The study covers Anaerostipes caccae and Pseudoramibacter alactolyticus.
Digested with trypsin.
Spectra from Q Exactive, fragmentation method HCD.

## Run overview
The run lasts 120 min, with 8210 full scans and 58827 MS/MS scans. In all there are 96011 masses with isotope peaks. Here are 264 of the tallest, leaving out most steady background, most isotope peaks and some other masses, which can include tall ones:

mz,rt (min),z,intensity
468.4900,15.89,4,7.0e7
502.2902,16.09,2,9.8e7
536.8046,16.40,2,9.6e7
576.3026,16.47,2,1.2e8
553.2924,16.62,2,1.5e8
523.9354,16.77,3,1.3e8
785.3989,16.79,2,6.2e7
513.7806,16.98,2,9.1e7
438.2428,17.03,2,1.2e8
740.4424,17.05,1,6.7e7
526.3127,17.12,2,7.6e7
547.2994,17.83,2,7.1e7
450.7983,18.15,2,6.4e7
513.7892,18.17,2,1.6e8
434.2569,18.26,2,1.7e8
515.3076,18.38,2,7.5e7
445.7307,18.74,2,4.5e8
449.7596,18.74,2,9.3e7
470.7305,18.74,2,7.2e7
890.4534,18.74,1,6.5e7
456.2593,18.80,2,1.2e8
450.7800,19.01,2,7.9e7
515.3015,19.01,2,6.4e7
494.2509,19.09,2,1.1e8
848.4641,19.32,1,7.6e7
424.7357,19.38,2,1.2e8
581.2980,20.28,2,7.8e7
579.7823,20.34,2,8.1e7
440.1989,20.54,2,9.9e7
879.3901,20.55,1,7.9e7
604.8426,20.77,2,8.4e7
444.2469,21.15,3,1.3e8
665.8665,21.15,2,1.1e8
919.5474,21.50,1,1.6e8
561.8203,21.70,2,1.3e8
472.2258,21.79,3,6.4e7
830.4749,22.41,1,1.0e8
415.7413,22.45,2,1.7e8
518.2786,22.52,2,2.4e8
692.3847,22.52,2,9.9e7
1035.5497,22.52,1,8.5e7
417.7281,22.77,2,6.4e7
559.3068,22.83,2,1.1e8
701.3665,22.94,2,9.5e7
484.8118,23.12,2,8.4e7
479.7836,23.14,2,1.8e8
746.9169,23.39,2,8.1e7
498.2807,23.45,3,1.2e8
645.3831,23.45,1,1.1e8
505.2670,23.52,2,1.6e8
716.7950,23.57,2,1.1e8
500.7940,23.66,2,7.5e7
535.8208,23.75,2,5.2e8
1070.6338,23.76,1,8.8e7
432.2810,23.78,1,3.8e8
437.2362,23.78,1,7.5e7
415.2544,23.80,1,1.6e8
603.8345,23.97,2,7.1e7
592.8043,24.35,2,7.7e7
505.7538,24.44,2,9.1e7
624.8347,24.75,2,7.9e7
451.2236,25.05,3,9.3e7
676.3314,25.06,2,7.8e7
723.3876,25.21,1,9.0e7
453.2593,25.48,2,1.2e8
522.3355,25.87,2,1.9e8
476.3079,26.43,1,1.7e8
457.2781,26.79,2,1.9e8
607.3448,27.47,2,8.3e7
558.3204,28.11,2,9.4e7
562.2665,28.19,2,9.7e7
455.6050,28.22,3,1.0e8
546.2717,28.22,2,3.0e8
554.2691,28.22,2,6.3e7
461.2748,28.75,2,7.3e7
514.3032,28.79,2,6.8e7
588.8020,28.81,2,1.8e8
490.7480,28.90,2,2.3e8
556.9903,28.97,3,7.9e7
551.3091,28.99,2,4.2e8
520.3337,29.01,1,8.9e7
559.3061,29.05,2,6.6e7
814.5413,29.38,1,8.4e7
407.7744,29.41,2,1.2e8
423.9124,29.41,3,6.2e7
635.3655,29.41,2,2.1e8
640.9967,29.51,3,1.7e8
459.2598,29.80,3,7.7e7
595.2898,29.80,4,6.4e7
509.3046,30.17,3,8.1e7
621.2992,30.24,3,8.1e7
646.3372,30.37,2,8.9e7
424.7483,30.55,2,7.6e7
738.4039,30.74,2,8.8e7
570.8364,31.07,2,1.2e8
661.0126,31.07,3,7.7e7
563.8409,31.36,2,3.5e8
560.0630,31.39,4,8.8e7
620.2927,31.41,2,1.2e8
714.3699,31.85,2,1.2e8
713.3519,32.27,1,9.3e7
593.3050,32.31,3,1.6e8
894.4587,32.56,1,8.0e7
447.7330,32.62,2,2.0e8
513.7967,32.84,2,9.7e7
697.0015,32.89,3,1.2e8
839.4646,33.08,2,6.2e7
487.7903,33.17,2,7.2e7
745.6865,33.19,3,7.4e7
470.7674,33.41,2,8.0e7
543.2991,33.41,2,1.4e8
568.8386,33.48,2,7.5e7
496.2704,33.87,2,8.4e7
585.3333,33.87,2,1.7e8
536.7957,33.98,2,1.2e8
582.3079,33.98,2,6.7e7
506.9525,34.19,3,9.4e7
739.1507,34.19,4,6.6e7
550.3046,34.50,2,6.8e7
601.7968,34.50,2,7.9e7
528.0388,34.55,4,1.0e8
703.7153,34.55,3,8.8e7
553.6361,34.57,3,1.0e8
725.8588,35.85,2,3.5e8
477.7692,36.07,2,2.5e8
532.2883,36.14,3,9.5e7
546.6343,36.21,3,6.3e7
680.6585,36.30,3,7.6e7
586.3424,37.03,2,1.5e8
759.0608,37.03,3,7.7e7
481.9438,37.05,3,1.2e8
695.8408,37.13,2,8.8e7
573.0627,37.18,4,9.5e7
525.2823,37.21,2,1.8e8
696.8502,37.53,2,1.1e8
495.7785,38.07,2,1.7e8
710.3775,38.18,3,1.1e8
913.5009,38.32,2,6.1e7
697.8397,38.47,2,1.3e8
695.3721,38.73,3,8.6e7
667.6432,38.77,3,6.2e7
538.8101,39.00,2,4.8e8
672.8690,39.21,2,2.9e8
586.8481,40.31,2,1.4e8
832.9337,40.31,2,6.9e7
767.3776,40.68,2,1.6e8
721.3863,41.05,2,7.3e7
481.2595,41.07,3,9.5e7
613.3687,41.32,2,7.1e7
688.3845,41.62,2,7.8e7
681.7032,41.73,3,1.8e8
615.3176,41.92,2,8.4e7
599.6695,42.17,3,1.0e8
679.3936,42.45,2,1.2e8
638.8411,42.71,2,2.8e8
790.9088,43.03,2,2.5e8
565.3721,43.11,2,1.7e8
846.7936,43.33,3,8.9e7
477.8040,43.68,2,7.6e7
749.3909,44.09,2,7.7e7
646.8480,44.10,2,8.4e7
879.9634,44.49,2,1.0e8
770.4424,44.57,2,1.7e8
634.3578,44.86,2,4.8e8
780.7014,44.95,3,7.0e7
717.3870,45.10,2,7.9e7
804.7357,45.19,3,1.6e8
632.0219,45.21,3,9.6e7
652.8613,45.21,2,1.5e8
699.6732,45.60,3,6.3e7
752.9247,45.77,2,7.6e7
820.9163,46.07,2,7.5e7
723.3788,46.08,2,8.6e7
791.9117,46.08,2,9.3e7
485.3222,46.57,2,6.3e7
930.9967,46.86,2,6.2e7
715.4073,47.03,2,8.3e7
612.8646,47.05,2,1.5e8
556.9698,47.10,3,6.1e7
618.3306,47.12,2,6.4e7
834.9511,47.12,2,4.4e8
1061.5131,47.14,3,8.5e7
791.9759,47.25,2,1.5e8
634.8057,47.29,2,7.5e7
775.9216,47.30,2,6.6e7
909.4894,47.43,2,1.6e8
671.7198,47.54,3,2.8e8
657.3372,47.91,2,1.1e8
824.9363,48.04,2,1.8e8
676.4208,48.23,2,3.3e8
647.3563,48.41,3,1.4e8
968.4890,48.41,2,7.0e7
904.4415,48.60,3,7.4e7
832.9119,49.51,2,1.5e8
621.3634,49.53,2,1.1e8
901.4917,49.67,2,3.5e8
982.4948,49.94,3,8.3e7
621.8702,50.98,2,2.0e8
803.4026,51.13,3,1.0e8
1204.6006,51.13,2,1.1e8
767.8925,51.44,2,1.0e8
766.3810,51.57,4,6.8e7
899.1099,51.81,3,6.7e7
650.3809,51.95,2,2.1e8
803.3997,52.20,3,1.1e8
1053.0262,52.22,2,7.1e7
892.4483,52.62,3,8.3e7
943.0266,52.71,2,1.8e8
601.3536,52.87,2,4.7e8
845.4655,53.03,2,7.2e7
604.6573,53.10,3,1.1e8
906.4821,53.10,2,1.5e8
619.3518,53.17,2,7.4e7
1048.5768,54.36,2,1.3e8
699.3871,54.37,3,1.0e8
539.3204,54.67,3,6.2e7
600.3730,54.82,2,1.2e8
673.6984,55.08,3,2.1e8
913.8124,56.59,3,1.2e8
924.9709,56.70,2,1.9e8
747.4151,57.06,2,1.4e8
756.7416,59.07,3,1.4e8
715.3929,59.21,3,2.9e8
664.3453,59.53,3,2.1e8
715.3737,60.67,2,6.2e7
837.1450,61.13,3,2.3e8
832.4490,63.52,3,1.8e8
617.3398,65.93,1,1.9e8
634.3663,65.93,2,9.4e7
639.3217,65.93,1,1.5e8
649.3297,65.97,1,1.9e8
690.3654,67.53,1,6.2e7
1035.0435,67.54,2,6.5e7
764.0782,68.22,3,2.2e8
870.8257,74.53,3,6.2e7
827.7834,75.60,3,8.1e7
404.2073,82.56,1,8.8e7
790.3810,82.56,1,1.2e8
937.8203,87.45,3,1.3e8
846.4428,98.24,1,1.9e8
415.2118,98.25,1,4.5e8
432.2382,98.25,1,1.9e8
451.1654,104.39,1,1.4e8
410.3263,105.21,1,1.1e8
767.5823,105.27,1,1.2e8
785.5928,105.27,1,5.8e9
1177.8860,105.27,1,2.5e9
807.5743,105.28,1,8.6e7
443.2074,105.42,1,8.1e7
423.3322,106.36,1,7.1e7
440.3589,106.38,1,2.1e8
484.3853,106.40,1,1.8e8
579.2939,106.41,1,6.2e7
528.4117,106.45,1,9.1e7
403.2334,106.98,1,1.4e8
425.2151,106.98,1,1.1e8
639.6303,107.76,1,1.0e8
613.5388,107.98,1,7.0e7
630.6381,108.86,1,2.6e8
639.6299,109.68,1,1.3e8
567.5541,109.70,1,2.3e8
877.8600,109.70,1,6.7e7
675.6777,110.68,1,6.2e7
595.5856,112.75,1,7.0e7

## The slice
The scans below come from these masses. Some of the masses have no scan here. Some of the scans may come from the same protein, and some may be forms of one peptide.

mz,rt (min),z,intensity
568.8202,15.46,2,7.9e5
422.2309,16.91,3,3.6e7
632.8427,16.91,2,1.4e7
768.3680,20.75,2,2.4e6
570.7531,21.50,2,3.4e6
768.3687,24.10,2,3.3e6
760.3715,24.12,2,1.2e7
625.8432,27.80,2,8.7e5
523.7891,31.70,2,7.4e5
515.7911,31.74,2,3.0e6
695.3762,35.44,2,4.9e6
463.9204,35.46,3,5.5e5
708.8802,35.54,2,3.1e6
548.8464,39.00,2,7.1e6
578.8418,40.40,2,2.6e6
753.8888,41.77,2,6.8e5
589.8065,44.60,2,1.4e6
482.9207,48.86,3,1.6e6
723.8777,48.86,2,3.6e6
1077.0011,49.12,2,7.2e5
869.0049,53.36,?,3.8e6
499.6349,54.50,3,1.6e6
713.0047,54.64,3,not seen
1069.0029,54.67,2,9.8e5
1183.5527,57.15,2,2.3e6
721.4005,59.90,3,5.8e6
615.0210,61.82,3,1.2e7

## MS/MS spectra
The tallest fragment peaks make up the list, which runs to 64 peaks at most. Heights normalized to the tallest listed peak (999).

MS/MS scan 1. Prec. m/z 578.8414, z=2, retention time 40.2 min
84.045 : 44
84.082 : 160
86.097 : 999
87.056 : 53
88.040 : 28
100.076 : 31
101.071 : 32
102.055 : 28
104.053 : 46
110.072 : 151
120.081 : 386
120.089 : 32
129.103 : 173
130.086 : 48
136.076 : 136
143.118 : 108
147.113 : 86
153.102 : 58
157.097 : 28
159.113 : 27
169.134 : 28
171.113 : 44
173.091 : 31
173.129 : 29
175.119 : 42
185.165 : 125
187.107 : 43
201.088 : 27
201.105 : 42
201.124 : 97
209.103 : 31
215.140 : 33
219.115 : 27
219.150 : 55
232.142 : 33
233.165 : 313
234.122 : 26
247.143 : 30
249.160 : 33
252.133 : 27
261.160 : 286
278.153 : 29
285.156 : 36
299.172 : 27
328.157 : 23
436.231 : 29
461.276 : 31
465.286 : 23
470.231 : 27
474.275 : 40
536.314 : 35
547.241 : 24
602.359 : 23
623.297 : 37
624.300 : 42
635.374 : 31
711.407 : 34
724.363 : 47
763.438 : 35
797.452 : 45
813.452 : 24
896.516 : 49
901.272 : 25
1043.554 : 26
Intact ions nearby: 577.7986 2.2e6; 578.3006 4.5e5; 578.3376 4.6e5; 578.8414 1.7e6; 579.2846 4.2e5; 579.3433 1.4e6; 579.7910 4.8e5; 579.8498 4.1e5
Assignment: not identified

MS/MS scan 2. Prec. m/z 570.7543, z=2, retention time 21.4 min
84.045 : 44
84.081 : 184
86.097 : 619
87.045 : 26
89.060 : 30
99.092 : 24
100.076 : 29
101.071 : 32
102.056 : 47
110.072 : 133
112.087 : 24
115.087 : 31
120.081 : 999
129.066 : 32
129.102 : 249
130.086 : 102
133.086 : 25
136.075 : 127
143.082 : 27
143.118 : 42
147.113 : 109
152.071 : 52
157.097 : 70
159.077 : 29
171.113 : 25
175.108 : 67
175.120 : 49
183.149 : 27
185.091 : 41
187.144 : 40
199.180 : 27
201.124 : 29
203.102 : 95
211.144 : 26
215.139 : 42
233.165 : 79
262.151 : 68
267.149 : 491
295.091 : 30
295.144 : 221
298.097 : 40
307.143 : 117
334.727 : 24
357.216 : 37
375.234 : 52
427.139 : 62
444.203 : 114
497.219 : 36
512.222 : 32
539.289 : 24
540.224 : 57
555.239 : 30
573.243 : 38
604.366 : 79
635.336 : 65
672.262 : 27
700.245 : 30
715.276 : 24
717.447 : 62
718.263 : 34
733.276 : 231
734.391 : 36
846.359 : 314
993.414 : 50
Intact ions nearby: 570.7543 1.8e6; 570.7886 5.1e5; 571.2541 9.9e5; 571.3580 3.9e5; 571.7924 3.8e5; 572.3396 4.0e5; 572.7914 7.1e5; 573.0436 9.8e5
Assignment: FFIC[Carbamidomethyl]EHC[Carbamidomethyl]K
Match probability: 0.99
Also possible: -
Protein: Superoxide reductase (ANACAC_00994, B0MBH3, Anaerostipes caccae)
Explained peaks: 84.045 -> imm. E-H2O | 84.081 -> imm. K-NH3 | 86.097 -> imm. L/I | 102.056 -> imm. E | 110.072 -> imm. H | 120.081 -> imm. F | 129.102 -> y1-H2O | 130.086 -> y1-NH3 | 147.113 -> y1 | 267.149 -> a2 | 295.144 -> b2 | 298.097 -> int(HC[Carbamidomethyl]) | 307.143 -> y2 | 427.139 -> int(C[Carbamidomethyl]EH) | 444.203 -> y3 | 497.219 -> y7^2+ | 540.224 -> int(IC[Carbamidomethyl]EH) | 555.239 -> y4-H2O | 573.243 -> y4 | 733.276 -> y5 | 846.359 -> y6

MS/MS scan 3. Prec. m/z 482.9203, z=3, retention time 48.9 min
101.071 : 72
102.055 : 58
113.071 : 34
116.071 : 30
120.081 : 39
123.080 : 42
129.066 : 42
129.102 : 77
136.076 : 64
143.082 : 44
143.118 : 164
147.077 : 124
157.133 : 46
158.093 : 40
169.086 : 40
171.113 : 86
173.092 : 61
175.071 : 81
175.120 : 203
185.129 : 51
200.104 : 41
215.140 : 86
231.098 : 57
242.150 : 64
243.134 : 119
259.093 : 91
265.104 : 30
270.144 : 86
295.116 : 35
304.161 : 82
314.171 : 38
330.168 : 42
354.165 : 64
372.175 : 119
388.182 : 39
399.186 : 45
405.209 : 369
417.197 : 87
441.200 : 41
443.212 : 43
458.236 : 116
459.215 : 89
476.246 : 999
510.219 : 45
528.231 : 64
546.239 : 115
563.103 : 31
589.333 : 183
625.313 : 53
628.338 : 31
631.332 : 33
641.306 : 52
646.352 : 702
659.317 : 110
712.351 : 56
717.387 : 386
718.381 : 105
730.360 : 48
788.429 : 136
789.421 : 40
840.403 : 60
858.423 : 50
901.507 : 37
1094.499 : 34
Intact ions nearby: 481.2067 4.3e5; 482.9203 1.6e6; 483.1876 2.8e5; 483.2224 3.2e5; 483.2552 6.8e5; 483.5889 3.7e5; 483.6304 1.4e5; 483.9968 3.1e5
Assignment: SSLEELAAGLATER
Match probability: 0.99
Also possible: -
Protein: FCD domain protein (ANACAC_02862, B0MHA0, Anaerostipes caccae)
Explained peaks: 101.071 -> int(AG-CO) | 102.055 -> imm. E | 129.066 -> int(AG) | 143.082 -> int(AA) | 143.118 -> int(GL-CO) | 147.077 -> a2 | 157.133 -> int(LA-CO) | 158.093 -> y1-NH3 | 171.113 -> int(GL) | 173.092 -> int(AT) | 175.071 -> b2 | 175.120 -> y1 | 185.129 -> int(LA) | 200.104 -> int(AAG) | 215.140 -> int(LE-CO) | 231.098 -> int(TE) | 242.150 -> int(AGL) | 243.134 -> int(LE) | 259.093 -> int(EE) | 270.144 -> b3-H2O | 304.161 -> y2 | 314.171 -> int(ELA) | 330.168 -> int(SLE) | 354.165 -> int(LEE-H2O) | 372.175 -> int(LEE) | 388.182 -> y3-NH3 | 399.186 -> b4-H2O | 405.209 -> y3 | 417.197 -> b4 | 443.212 -> int(EELA) | 458.236 -> y4-H2O | 459.215 -> y4-NH3 | 476.246 -> y4 | 528.231 -> b5-H2O | 546.239 -> b5 | 589.333 -> y5 | 628.338 -> y6-H2O | 631.332 -> a6 | 641.306 -> b6-H2O | 646.352 -> y6 | 659.317 -> b6 | 712.351 -> b7-H2O | 717.387 -> y7 | 730.360 -> b7 | 788.429 -> y8 | 840.403 -> b9-H2O | 858.423 -> b9 | 901.507 -> y9

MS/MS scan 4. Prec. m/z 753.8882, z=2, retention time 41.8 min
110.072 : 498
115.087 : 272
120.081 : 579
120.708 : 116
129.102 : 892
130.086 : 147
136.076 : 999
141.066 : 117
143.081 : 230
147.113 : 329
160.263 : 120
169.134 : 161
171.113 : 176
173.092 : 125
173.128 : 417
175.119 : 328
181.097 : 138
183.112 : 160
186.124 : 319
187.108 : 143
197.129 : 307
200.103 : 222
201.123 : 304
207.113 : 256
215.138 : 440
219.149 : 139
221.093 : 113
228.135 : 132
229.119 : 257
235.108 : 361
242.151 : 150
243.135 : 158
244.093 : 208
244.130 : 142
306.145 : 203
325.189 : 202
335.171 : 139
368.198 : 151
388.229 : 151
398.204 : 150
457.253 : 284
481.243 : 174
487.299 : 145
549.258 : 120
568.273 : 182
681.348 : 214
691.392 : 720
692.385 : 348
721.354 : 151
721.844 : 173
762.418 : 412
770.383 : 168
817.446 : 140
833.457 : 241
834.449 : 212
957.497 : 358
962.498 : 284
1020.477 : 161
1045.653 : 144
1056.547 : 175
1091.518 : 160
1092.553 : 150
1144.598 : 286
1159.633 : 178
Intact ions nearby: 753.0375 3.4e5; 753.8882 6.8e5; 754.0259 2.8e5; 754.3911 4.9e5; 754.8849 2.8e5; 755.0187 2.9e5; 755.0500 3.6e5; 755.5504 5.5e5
Assignment: AAGYSVYILSNYGK as its M+1 isotope
Match probability: 0.99
Also possible: -
Protein: HAD hydrolase, family IA, variant 3 (ANACAC_02173, B0MFS3, Anaerostipes caccae)
Explained peaks: 115.087 -> a2 | 129.102 -> y1-H2O | 130.086 -> y1-NH3 | 136.076 -> imm. Y | 143.081 -> b2 | 147.113 -> y1 | 186.124 -> y2-H2O | 187.108 -> y2-NH3 | 200.103 -> b3 | 481.243 -> y4 | 549.258 -> b6 | 568.273 -> y5 | 681.348 -> y6 | 957.497 -> y8

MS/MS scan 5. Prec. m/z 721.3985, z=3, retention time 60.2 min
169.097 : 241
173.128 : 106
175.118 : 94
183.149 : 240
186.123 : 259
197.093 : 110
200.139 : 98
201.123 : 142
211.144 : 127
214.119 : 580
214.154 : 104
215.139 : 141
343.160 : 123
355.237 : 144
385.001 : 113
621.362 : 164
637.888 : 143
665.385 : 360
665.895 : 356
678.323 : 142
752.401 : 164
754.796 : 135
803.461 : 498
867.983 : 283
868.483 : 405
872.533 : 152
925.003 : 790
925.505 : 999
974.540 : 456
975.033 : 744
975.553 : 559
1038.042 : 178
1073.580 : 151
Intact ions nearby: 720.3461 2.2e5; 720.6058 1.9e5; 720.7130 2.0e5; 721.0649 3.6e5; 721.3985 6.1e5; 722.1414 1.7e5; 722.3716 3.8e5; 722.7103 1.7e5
Assignment: VNVNEYLPLRDVVFNTLR as its M+1 isotope
Match probability: 0.90
Also possible: -
Protein: FCD domain protein (ANACAC_02862, B0MHA0, Anaerostipes caccae)
Explained peaks: 175.118 -> y1 | 186.123 -> a2 | 197.093 -> b2-NH3 | 214.119 -> b2 | 343.160 -> int(VNE) | 665.385 -> y11^2+ | 803.461 -> y13^2+ | 867.983 -> y14^2+ | 868.483 -> y14^2+ isotope | 925.003 -> y15^2+ | 925.505 -> y15^2+ isotope | 974.540 -> y16^2+

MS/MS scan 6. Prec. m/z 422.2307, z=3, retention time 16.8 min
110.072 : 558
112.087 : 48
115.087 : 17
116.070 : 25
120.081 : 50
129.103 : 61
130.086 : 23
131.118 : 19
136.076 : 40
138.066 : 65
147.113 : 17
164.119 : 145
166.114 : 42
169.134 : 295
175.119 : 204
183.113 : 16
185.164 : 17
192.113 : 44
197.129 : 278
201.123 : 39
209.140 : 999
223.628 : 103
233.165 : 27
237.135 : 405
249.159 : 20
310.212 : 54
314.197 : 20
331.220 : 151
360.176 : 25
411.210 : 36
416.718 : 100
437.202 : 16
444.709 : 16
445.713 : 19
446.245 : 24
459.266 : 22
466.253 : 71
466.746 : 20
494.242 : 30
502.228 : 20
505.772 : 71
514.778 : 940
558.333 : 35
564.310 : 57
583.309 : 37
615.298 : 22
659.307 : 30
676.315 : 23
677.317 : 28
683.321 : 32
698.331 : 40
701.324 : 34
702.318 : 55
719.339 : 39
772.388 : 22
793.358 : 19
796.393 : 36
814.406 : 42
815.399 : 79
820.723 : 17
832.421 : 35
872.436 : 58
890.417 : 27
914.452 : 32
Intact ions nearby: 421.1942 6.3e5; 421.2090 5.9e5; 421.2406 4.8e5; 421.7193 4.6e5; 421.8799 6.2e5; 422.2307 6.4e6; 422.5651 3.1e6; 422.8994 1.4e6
Assignment: HVPVISADDRR
Match probability: 0.99
Also possible: -
Protein: Superoxide reductase (ANACAC_00994, B0MBH3, Anaerostipes caccae)
Explained peaks: 110.072 -> imm. H | 112.087 -> imm. R-NH3 | 166.114 -> y2^2+ | 169.134 -> int(VP-CO) | 175.119 -> y1 | 183.113 -> int(IS-H2O) | 197.129 -> int(VP) | 201.123 -> int(IS) | 209.140 -> a2 | 223.628 -> y3^2+ | 237.135 -> b2 | 310.212 -> int(PVI) | 314.197 -> y2-NH3 | 331.220 -> y2 | 360.176 -> y6^2+ | 416.718 -> y7^2+ | 446.245 -> y3 | 466.253 -> y8^2+ | 505.772 -> y9-H2O^2+ | 514.778 -> y9^2+ | 564.310 -> y10^2+ | 583.309 -> int(PVISAD) | 701.324 -> y6-H2O | 702.318 -> y6-NH3 | 719.339 -> y6 | 814.406 -> y7-H2O | 815.399 -> y7-NH3 | 832.421 -> y7 | 914.452 -> y8-NH3

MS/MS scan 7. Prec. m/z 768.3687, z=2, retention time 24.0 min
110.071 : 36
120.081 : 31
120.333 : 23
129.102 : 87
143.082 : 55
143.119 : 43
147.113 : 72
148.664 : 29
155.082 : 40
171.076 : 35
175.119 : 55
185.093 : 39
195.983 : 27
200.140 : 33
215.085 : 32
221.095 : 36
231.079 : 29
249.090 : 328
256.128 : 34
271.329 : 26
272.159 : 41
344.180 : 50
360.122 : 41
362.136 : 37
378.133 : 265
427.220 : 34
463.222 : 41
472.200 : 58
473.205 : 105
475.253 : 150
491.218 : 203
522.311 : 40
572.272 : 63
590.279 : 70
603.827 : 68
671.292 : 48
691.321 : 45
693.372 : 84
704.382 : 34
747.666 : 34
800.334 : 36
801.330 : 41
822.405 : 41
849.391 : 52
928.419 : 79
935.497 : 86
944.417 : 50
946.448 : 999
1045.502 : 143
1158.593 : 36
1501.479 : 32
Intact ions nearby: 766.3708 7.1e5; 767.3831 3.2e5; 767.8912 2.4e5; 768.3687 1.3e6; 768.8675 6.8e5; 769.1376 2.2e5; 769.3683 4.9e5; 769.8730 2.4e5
Assignment: M[Oxidation]TELVPGTTDGAAEK
Match probability: 0.99
Also possible: -
Protein: Superoxide reductase (ANACAC_00994, B0MBH3, Anaerostipes caccae)
Explained peaks: 129.102 -> y1-H2O | 143.082 -> int(AA) | 147.113 -> y1 | 155.082 -> int(PG) | 185.093 -> b2-CH4SO | 221.095 -> a2 | 231.079 -> b2-H2O | 249.090 -> b2 | 256.128 -> int(PGT) | 344.180 -> int(TEL) | 360.122 -> b3-H2O | 378.133 -> b3 | 427.220 -> b4-CH4SO | 463.222 -> a4 | 472.200 -> int(PGTTD) | 473.205 -> b4-H2O | 475.253 -> y5 | 491.218 -> b4 | 572.272 -> b5-H2O | 590.279 -> b5 | 691.321 -> y7 | 849.391 -> y9 | 928.419 -> y10-H2O | 946.448 -> b9 | 1045.502 -> y11 | 1158.593 -> y12

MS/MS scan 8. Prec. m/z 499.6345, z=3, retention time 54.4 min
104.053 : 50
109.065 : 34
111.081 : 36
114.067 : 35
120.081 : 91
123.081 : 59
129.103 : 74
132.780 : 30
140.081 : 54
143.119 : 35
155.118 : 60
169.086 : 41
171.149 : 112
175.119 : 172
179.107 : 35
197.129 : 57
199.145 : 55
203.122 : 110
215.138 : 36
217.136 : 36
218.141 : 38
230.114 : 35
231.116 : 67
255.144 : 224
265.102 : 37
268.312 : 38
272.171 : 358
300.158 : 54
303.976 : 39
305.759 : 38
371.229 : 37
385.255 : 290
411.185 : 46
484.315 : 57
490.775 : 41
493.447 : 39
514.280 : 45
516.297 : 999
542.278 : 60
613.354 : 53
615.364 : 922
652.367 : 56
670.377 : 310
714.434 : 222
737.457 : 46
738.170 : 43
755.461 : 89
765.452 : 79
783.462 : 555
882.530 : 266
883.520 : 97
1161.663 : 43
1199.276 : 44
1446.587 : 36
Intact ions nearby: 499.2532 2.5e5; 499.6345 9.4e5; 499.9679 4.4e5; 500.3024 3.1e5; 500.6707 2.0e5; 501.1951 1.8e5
Assignment: KLELEGLVVMIPR
Match probability: 0.99
Also possible: -
Protein: FCD domain protein (ANACAC_02862, B0MHA0, Anaerostipes caccae)
Explained peaks: 104.053 -> imm. M | 171.149 -> int(VV-CO) | 175.119 -> y1 | 199.145 -> int(VV) | 203.122 -> int(VM-CO) | 231.116 -> int(VM) | 255.144 -> y2-NH3 | 272.171 -> y2 | 300.158 -> int(LEG) | 371.229 -> b3 | 385.255 -> y3 | 484.315 -> b4 | 516.297 -> y4 | 613.354 -> b5 | 615.364 -> y5 | 652.367 -> b6-H2O | 670.377 -> b6 | 714.434 -> y6 | 755.461 -> a7 | 765.452 -> b7-H2O | 783.462 -> b7 | 882.530 -> b8

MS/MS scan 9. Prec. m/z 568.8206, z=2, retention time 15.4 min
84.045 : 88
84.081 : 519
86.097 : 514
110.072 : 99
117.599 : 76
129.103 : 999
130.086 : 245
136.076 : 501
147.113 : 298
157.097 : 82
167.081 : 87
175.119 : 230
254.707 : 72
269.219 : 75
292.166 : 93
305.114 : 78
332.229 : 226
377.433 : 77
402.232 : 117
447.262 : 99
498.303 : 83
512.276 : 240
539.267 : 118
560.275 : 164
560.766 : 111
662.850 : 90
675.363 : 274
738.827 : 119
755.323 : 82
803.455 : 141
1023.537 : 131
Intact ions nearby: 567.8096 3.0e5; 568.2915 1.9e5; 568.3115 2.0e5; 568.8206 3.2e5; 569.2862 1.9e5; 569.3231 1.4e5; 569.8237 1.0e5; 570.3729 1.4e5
Assignment: IGYKVEDGKK
Match probability: 0.95
Also possible: -
Protein: Large ribosomal subunit protein uL24 (rplX, B0MGU8, Anaerostipes caccae)
Explained peaks: 84.045 -> imm. E-H2O | 84.081 -> imm. K-NH3 | 86.097 -> imm. L/I | 129.103 -> y1-H2O | 130.086 -> y1-NH3 | 136.076 -> imm. Y | 147.113 -> y1 | 292.166 -> int(YK) | 332.229 -> y3 | 402.232 -> y7^2+ | 447.262 -> y4 | 512.276 -> y9^2+ | 675.363 -> y6 | 803.455 -> y7 | 1023.537 -> y9

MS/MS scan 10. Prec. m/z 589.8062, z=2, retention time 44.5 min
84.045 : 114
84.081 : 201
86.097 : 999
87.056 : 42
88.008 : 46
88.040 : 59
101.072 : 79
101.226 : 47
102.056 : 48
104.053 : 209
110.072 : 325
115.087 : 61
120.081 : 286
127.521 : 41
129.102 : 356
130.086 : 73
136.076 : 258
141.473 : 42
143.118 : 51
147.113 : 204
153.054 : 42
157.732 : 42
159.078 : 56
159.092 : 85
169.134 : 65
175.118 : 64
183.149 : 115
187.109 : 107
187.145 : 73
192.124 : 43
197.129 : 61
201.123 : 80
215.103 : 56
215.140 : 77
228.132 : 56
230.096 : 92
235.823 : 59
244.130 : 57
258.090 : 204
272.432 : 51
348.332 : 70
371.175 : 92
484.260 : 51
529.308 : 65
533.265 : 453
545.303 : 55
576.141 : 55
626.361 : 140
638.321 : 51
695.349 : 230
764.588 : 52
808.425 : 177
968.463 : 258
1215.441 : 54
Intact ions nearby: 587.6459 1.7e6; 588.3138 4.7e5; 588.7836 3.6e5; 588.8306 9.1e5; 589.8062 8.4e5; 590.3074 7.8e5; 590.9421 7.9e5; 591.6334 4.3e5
Assignment: IPC[Carbamidomethyl]IGFGTWK
Match probability: 0.99
Also possible: -
Protein: Oxidoreductase, aldo/keto reductase family protein (ANACAC_00087, B0M960, Anaerostipes caccae)
Explained peaks: 84.081 -> imm. K-NH3 | 86.097 -> imm. L/I | 120.081 -> imm. F | 129.102 -> y1-H2O | 130.086 -> y1-NH3 | 147.113 -> y1 | 159.092 -> imm. W | 183.149 -> a2 | 230.096 -> int(PC[Carbamidomethyl]-CO) | 258.090 -> int(PC[Carbamidomethyl]) | 371.175 -> b3 | 484.260 -> b4 | 533.265 -> y9^2+ | 638.321 -> y5 | 695.349 -> y6 | 808.425 -> y7 | 968.463 -> y8

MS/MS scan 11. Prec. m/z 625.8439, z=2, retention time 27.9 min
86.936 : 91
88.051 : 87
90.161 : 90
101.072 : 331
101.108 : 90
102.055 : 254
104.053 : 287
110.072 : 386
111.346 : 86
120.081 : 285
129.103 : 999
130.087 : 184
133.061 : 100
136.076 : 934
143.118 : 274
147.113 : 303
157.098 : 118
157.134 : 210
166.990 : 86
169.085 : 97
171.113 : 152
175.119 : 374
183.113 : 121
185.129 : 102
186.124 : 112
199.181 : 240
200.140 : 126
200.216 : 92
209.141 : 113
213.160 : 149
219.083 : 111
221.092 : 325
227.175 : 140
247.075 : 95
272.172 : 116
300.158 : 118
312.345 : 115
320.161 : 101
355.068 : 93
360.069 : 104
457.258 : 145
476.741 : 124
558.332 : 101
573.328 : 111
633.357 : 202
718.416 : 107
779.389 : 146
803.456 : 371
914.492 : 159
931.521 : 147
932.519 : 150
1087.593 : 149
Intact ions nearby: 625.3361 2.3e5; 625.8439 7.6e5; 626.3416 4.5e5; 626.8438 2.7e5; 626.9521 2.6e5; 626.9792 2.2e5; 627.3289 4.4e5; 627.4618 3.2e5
Assignment: YGVQGLSQSIAK
Match probability: 0.95
Also possible: -
Protein: Oxidoreductase, short chain dehydrogenase/reductase family protein (ANACAC_02213, B0MFW3, Anaerostipes caccae)
Explained peaks: 101.072 -> imm. Q | 101.108 -> imm. K | 129.103 -> y1-H2O | 130.087 -> y1-NH3 | 136.076 -> imm. Y | 147.113 -> y1 | 200.140 -> y2-H2O | 221.092 -> b2 | 320.161 -> b3 | 457.258 -> y9-H2O^2+ | 633.357 -> y6 | 803.456 -> y8 | 914.492 -> y9-NH3 | 931.521 -> y9 | 932.519 -> y9 isotope

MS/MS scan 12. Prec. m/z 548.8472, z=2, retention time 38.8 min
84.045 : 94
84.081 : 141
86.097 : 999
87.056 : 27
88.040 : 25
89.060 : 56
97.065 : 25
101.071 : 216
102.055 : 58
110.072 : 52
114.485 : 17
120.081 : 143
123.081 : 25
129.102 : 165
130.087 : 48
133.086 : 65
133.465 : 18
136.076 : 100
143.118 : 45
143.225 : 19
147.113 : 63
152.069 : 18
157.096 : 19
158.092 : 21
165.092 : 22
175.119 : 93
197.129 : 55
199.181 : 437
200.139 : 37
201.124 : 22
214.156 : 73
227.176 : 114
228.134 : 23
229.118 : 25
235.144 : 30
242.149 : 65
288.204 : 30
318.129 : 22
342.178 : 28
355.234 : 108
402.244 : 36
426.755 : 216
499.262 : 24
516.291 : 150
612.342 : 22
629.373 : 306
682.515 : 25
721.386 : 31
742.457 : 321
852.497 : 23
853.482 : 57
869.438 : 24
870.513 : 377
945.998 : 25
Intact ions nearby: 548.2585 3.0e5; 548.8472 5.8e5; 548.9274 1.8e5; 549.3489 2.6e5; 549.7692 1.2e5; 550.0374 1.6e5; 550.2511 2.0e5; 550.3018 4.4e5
Assignment: LIQIINNLR
Match probability: 0.99
Also possible: -
Protein: FCD domain protein (ANACAC_02862, B0MHA0, Anaerostipes caccae)
Explained peaks: 84.045 -> imm. Q-NH3 | 86.097 -> imm. L/I | 87.056 -> imm. N | 101.071 -> imm. Q | 158.092 -> y1-NH3 | 175.119 -> y1 | 199.181 -> a2 | 200.139 -> int(IN-CO) | 214.156 -> int(IQ-CO) | 227.176 -> b2 | 228.134 -> int(IN) | 242.149 -> int(IQ) | 288.204 -> y2 | 342.178 -> int(INN) | 355.234 -> b3 | 402.244 -> y3 | 499.262 -> y4-NH3 | 516.291 -> y4 | 612.342 -> y5-NH3 | 629.373 -> y5 | 742.457 -> y6 | 853.482 -> y7-NH3 | 870.513 -> y7

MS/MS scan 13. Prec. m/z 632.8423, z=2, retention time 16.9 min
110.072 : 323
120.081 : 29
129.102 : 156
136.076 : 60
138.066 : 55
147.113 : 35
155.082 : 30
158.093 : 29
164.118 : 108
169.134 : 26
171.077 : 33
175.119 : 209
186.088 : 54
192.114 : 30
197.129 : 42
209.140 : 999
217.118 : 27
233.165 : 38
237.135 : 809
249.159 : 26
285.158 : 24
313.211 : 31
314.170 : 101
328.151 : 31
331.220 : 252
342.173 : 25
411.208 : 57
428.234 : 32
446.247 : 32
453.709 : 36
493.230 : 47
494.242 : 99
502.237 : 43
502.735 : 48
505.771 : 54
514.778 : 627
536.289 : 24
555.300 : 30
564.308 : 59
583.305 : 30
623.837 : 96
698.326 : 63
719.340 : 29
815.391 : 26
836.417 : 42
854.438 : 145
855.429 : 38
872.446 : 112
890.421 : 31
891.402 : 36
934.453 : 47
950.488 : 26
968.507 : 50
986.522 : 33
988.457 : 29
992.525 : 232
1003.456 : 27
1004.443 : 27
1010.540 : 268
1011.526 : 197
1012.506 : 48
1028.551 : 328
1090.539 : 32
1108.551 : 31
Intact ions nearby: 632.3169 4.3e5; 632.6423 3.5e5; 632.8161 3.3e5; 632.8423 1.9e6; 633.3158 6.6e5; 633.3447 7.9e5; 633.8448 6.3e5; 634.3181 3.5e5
The same neutral mass as scan 6, in a different charge state and at about the same time. Shared peaks include scan 6's b2, y1, y2, y3, y6, y9^2+ and y10^2+.
Assignment: HVPVISADDRR
Match probability: 0.99
Also possible: -
Protein: Superoxide reductase (ANACAC_00994, B0MBH3, Anaerostipes caccae)
Explained peaks: 110.072 -> imm. H | 158.093 -> y1-NH3 | 169.134 -> int(VP-CO) | 175.119 -> y1 | 197.129 -> int(VP) | 209.140 -> a2 | 237.135 -> b2 | 313.211 -> y2-H2O | 331.220 -> y2 | 428.234 -> y3-H2O | 446.247 -> y3 | 505.771 -> y9-H2O^2+ | 514.778 -> y9^2+ | 564.308 -> y10^2+ | 583.305 -> int(PVISAD) | 623.837 -> precursor-H2O^2+ | 719.340 -> y6 | 1010.540 -> y9-H2O | 1011.526 -> y9-NH3 | 1028.551 -> y9

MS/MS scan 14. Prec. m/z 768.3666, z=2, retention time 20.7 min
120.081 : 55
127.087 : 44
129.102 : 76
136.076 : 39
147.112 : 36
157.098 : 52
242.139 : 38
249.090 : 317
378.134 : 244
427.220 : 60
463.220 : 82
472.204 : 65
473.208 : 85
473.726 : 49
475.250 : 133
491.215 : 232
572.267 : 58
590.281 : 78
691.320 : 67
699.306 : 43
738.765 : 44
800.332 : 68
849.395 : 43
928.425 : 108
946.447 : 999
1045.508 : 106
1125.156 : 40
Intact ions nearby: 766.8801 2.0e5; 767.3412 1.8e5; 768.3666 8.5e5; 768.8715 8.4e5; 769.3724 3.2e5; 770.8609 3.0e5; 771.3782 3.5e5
The same precursor as scan 7, but 3 min earlier. The peaks in common include that scan's b4, b5, b9, y1, y5, y7, y9 and y11.
Assignment: M[Oxidation]TELVPGTTDGAAEK
Match probability: 0.99
Also possible: -
Protein: Superoxide reductase (ANACAC_00994, B0MBH3, Anaerostipes caccae)
Explained peaks: 129.102 -> y1-H2O | 147.112 -> y1 | 249.090 -> b2 | 378.134 -> b3 | 427.220 -> b4-CH4SO | 463.220 -> a4 | 472.204 -> int(PGTTD) | 473.208 -> b4-H2O | 473.726 -> y10^2+ | 475.250 -> y5 | 491.215 -> b4 | 572.267 -> b5-H2O | 590.281 -> b5 | 691.320 -> y7 | 849.395 -> y9 | 928.425 -> y10-H2O | 946.447 -> b9 | 1045.508 -> y11

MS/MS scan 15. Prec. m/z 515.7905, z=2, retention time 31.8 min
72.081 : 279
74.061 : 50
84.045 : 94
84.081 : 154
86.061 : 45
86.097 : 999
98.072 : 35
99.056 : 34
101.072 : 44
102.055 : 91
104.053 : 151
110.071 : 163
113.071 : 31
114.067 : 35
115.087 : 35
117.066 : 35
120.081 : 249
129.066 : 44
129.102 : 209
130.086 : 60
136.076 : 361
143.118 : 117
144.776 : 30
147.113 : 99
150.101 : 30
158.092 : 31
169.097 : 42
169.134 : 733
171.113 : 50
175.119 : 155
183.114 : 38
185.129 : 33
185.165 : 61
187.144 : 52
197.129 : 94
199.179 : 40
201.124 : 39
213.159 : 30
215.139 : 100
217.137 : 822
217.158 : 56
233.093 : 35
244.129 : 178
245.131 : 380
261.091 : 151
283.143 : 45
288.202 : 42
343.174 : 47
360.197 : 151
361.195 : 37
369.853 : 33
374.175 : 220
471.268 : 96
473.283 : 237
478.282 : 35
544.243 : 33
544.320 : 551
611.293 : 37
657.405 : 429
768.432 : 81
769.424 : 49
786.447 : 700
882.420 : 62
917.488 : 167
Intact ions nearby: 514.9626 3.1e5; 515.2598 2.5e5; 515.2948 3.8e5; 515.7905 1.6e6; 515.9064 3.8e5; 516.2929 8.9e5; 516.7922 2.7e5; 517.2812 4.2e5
Assignment: LMEIALANR
Match probability: 0.99
Also possible: -
Protein: FCD domain protein (ANACAC_02862, B0MHA0, Anaerostipes caccae)
Explained peaks: 84.045 -> imm. E-H2O | 86.097 -> imm. L/I | 102.055 -> imm. E | 104.053 -> imm. M | 158.092 -> y1-NH3 | 175.119 -> y1 | 185.129 -> int(IA) | 217.137 -> a2 | 233.093 -> int(ME-CO) | 245.131 -> b2 | 261.091 -> int(ME) | 343.174 -> y3-NH3 | 360.197 -> y3 | 374.175 -> b3 | 473.283 -> y4 | 544.320 -> y5 | 657.405 -> y6 | 768.432 -> y7-H2O | 769.424 -> y7-NH3 | 786.447 -> y7 | 917.488 -> y8

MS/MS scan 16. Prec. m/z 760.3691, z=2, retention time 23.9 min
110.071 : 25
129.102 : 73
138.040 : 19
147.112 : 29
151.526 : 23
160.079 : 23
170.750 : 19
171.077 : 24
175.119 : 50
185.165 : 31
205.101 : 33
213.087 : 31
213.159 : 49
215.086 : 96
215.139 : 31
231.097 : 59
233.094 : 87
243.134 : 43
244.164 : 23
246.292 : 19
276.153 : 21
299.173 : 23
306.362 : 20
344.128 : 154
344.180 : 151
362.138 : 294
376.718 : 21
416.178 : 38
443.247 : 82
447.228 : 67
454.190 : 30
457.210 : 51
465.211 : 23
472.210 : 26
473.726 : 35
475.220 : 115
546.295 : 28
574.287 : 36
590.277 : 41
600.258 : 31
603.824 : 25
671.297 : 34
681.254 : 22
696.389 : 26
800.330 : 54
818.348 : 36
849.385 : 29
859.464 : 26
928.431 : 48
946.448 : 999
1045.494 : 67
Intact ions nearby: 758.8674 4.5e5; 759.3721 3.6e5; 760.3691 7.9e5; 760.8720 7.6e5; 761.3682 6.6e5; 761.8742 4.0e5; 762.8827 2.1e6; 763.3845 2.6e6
Relative to scan 14, this peptide measures about 15.99 Da lighter. Shared peaks include scan 14's y1, y9 and y10^2+. Moved by the same mass: that scan's b2 to 233.094, b3 to 362.138, b4 to 475.220, b5 to 574.287.
Assignment: MTELVPGTTDGAAEK
Match probability: 0.99
Also possible: -
Protein: Superoxide reductase (ANACAC_00994, B0MBH3, Anaerostipes caccae)
Explained peaks: 129.102 -> y1-H2O | 147.112 -> y1 | 185.165 -> int(LV-CO) | 205.101 -> a2 | 213.087 -> int(TE-H2O) | 213.159 -> int(LV) | 215.086 -> b2-H2O | 215.139 -> int(EL-CO) | 231.097 -> int(TE) | 233.094 -> b2 | 243.134 -> int(EL) | 276.153 -> y2 | 344.128 -> b3-H2O | 344.180 -> int(TEL) | 362.138 -> b3 | 443.247 -> int(TELV) | 447.228 -> a4 | 457.210 -> b4-H2O | 465.211 -> y10-NH3^2+ | 473.726 -> y10^2+ | 475.220 -> b4 | 546.295 -> a5 | 574.287 -> b5 | 590.277 -> y6 | 849.385 -> y9 | 928.431 -> y10-H2O | 946.448 -> y10 | 1045.494 -> b10

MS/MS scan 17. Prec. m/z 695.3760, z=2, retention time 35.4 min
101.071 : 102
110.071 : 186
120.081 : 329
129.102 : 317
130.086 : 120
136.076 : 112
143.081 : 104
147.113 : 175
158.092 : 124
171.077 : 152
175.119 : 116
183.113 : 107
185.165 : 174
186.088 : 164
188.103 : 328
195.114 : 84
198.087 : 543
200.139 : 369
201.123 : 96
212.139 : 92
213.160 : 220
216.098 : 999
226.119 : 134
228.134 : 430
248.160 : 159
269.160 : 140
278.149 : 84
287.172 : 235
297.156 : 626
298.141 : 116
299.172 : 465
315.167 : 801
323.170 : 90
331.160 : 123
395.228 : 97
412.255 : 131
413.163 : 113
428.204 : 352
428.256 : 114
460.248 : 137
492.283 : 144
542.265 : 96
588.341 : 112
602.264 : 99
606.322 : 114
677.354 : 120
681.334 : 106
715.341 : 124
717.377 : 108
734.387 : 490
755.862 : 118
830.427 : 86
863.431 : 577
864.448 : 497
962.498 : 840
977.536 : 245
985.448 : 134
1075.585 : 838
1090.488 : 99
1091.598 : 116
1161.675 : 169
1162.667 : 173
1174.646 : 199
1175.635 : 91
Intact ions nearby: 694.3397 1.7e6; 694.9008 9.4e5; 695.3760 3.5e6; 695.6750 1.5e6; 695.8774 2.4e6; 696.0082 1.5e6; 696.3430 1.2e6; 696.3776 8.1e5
Assignment: NTVIVEGANMLTK
Match probability: 0.99
Also possible: -
Protein: Large ribosomal subunit protein uL24 (rplX, B0MGU8, Anaerostipes caccae)
Explained peaks: 129.102 -> y1-H2O | 130.086 -> y1-NH3 | 147.113 -> y1 | 158.092 -> int(AN-CO) | 183.113 -> int(TV-H2O) | 185.165 -> int(VI-CO) | 186.088 -> int(AN) | 188.103 -> a2 | 198.087 -> b2-H2O | 201.123 -> int(TV) | 213.160 -> int(VI) | 216.098 -> b2 | 248.160 -> y2 | 287.172 -> a3 | 297.156 -> b3-H2O | 298.141 -> b3-NH3 | 315.167 -> b3 | 428.256 -> b4 | 492.283 -> y4 | 606.322 -> y5 | 734.387 -> y7 | 863.431 -> y8 | 962.498 -> y9 | 1075.585 -> y10 | 1174.646 -> y11

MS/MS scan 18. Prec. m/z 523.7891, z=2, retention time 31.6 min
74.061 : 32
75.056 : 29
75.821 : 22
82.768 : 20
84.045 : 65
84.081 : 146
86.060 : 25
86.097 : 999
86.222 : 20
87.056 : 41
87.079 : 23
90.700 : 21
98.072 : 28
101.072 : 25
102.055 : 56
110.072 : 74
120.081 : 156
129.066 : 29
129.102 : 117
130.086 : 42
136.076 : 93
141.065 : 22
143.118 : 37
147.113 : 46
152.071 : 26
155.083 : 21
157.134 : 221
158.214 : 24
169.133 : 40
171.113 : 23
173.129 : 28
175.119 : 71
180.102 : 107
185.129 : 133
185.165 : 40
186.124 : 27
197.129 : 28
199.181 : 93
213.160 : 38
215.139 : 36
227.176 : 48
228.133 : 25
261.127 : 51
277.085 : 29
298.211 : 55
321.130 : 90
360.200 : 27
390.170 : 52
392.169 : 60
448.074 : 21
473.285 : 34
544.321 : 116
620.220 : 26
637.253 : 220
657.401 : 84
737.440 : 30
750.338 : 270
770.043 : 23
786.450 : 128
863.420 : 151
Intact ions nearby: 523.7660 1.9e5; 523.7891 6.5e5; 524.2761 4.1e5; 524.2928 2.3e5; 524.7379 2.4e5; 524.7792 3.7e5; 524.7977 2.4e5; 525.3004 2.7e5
Compared with scan 15, this peptide measures about 16.00 Da heavier. Shared peaks include scan 15's y1, y3, y4, y5, y6 and y7. Moved by the same mass: that scan's b2 to 261.127, b3 to 390.170.
Assignment: LM[Oxidation]EIALANR
Match probability: 0.99
Also possible: -
Protein: FCD domain protein (ANACAC_02862, B0MHA0, Anaerostipes caccae)
Explained peaks: 84.045 -> imm. E-H2O | 86.097 -> imm. L/I | 87.056 -> imm. N | 102.055 -> imm. E | 175.119 -> y1 | 197.129 -> b2-CH4SO | 261.127 -> b2 | 360.200 -> y3 | 390.170 -> b3 | 473.285 -> y4 | 544.321 -> y5 | 657.401 -> y6 | 786.450 -> y7
Further peaks fit a co-eluting peptide: ALILNMGC[Carbamidomethyl]R [z=2] - 185.129 -> b2 | 298.211 -> b3 | 392.169 -> y3 | 637.253 -> y5 | 750.338 -> y6 | 863.420 -> y7

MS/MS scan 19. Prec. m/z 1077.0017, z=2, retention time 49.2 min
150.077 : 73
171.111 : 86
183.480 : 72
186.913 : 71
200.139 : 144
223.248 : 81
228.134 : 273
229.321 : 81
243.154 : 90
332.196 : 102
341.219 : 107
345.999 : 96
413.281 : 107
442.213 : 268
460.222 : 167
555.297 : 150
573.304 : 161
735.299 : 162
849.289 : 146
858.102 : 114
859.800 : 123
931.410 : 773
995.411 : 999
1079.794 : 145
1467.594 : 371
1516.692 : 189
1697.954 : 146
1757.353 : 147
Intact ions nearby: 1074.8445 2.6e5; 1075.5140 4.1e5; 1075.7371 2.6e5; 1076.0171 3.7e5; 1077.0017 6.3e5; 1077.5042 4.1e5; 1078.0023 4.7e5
Assignment: NIMTLLNDSGVPVM[Oxidation]C[Carbamidomethyl]C[Carbamidomethyl]GQK
Match probability: 0.90
Also possible: -
Protein: Superoxide reductase (ANACAC_00994, B0MBH3, Anaerostipes caccae)
Explained peaks: 200.139 -> a2 | 228.134 -> b2 | 332.196 -> y3 | 341.219 -> int(LLN) | 442.213 -> b4-H2O | 460.222 -> b4 | 555.297 -> b5-H2O | 573.304 -> b5 | 931.410 -> y8-CH4SO | 995.411 -> y8 | 1467.594 -> y13 | 1516.692 -> y14-CH4SO

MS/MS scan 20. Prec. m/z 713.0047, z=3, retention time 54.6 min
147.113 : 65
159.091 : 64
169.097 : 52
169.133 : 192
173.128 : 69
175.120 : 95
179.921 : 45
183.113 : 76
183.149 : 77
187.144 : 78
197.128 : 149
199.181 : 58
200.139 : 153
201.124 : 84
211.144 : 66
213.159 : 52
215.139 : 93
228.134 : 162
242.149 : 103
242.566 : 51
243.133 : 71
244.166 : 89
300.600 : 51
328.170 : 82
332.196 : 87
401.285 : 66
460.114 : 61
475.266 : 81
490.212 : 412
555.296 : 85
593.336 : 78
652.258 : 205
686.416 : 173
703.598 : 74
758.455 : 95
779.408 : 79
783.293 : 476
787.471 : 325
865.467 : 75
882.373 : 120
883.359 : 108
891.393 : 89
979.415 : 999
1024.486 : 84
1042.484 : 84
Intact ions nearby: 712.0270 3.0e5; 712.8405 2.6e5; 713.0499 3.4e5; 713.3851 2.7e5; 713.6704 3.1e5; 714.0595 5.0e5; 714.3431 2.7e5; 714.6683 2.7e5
Relative to scan 19, this peptide measures about 16.00 Da lighter. Recurring here: scan 19's b2 and y3. Moved by the same mass: that scan's y8 to 979.415.
Assignment: NIMTLLNDSGVPVMC[Carbamidomethyl]C[Carbamidomethyl]GQK
Match probability: 0.90
Also possible: -
Protein: Superoxide reductase (ANACAC_00994, B0MBH3, Anaerostipes caccae)
Explained peaks: 147.113 -> y1 | 169.133 -> int(VP-CO) | 187.144 -> int(TL-CO) | 197.128 -> int(VP) | 200.139 -> a2 | 215.139 -> int(TL) | 228.134 -> b2 | 328.170 -> int(PVM) | 332.196 -> y3 | 490.212 -> y8^2+ | 555.296 -> b5-H2O | 652.258 -> y5 | 783.293 -> y6 | 882.373 -> y7 | 979.415 -> y8 | 1042.484 -> b10-NH3

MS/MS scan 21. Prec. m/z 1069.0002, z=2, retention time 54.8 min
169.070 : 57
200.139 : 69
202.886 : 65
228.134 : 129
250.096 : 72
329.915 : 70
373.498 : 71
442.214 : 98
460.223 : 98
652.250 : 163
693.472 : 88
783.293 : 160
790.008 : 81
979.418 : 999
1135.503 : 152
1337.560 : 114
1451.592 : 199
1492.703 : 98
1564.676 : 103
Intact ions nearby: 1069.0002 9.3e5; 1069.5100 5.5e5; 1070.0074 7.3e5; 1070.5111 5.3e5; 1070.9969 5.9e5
Same neutral mass as scan 20, in a different charge state and at about the same time. The peaks in common include scan 20's b2, y5, y6 and y8.
Assignment: NIMTLLNDSGVPVMC[Carbamidomethyl]C[Carbamidomethyl]GQK
Match probability: 0.99
Also possible: -
Protein: Superoxide reductase (ANACAC_00994, B0MBH3, Anaerostipes caccae)
Explained peaks: 200.139 -> a2 | 228.134 -> b2 | 442.214 -> b4-H2O | 460.223 -> b4 | 652.250 -> y5 | 783.293 -> y6 | 979.418 -> y8 | 1135.503 -> y10 | 1337.560 -> y12 | 1451.592 -> y13 | 1564.676 -> y14

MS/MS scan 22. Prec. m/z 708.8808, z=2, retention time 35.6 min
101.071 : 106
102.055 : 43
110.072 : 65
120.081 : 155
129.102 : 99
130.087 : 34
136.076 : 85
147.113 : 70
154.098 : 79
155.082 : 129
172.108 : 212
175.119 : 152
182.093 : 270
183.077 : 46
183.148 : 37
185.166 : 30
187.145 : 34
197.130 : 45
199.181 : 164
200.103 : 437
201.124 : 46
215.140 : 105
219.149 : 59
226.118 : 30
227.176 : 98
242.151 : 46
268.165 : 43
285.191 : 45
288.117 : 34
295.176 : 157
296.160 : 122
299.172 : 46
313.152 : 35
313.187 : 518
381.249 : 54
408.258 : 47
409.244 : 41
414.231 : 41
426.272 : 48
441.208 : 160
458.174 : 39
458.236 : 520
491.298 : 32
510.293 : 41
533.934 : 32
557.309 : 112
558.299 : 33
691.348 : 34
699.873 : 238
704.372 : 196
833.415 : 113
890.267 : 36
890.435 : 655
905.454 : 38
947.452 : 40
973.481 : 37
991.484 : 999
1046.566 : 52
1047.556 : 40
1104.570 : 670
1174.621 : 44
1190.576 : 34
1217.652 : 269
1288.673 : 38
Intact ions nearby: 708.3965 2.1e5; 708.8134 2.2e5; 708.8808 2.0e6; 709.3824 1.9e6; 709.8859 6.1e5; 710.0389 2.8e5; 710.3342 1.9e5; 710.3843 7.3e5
Assignment: QAIITGEFVPGER
Match probability: 0.99
Also possible: -
Protein: FCD domain protein (ANACAC_02862, B0MHA0, Anaerostipes caccae)
Explained peaks: 101.071 -> a1 | 102.055 -> imm. E | 120.081 -> imm. F | 155.082 -> int(PG) | 172.108 -> a2 | 175.119 -> y1 | 182.093 -> b2-H2O | 183.077 -> b2-NH3 | 187.145 -> int(IT-CO) | 197.130 -> int(VP) | 199.181 -> int(II-CO) | 200.103 -> b2 | 215.140 -> int(IT) | 227.176 -> int(II) | 285.191 -> a3 | 288.117 -> int(TGE) | 295.176 -> b3-H2O | 296.160 -> b3-NH3 | 313.187 -> b3 | 408.258 -> b4-H2O | 409.244 -> b4-NH3 | 426.272 -> b4 | 441.208 -> y4-NH3 | 458.236 -> y4 | 510.293 -> b5-NH3 | 557.309 -> y5 | 699.873 -> precursor-H2O^2+ | 704.372 -> y6 | 833.415 -> y7 | 890.435 -> y8 | 973.481 -> y9-H2O | 991.484 -> y9 | 1104.570 -> y10 | 1217.652 -> y11

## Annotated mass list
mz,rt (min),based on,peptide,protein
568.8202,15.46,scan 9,IGYKVEDGKK,rplX
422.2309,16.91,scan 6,HVPVISADDRR,Superoxide reductase (B0MBH3)
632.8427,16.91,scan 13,HVPVISADDRR,Superoxide reductase (B0MBH3)
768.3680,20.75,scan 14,M[Oxidation]TELVPGTTDGAAEK,Superoxide reductase (B0MBH3)
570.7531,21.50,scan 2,FFIC[Carbamidomethyl]EHC[Carbamidomethyl]K,Superoxide reductase (B0MBH3)
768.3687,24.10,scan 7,M[Oxidation]TELVPGTTDGAAEK,Superoxide reductase (B0MBH3)
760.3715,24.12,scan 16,MTELVPGTTDGAAEK,Superoxide reductase (B0MBH3)
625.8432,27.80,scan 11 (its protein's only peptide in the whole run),YGVQGLSQSIAK,"Oxidoreductase, short chain dehydrogenase/reductase family protein (B0MFW3) (rests on one peptide)"
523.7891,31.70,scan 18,LM[Oxidation]EIALANR,FCD domain protein (B0MHA0)
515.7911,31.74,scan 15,LMEIALANR,FCD domain protein (B0MHA0)
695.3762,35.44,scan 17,NTVIVEGANMLTK,rplX
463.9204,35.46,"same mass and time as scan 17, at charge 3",NTVIVEGANMLTK,rplX
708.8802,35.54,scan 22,QAIITGEFVPGER,FCD domain protein (B0MHA0)
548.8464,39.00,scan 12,LIQIINNLR,FCD domain protein (B0MHA0)
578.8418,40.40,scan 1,unknown,-
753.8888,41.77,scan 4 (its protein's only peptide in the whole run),AAGYSVYILSNYGK as its M+1 isotope,"HAD hydrolase, family IA, variant 3 (B0MFS3) (rests on one peptide)"
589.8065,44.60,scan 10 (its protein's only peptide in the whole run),IPC[Carbamidomethyl]IGFGTWK,"Oxidoreductase, aldo/keto reductase family protein (B0M960) (rests on one peptide)"
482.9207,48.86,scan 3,SSLEELAAGLATER,FCD domain protein (B0MHA0)
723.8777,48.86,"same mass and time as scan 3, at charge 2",SSLEELAAGLATER,FCD domain protein (B0MHA0)
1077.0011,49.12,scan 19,NIMTLLNDSGVPVM[Oxidation]C[Carbamidomethyl]C[Carbamidomethyl]GQK,Superoxide reductase (B0MBH3)
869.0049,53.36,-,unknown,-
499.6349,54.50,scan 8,KLELEGLVVMIPR,FCD domain protein (B0MHA0)
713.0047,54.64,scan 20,NIMTLLNDSGVPVMC[Carbamidomethyl]C[Carbamidomethyl]GQK,Superoxide reductase (B0MBH3)
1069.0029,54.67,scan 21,NIMTLLNDSGVPVMC[Carbamidomethyl]C[Carbamidomethyl]GQK,Superoxide reductase (B0MBH3)
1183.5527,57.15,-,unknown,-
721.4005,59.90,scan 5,VNVNEYLPLRDVVFNTLR as its M+1 isotope,FCD domain protein (B0MHA0)
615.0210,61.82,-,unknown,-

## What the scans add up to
- Scans 2, 6, 7, 13, 14, 16, 19, 20 and 21: 4 peptides of Superoxide reductase (ANACAC_00994, B0MBH3, Anaerostipes caccae). These scans cover residues 3-55 of its 122 residues.
- Scans 3, 5, 8, 12, 15, 18 and 22: 6 peptides of FCD domain protein (ANACAC_02862, B0MHA0, Anaerostipes caccae). These scans cover residues 8-47, 61-73, 94-107 and 155-163 of its 226 residues.
- Scans 9 and 17: 2 peptides of Large ribosomal subunit protein uL24 (rplX, B0MGU8, Anaerostipes caccae). These scans cover residues 34-46 and 82-91 of its 103 residues.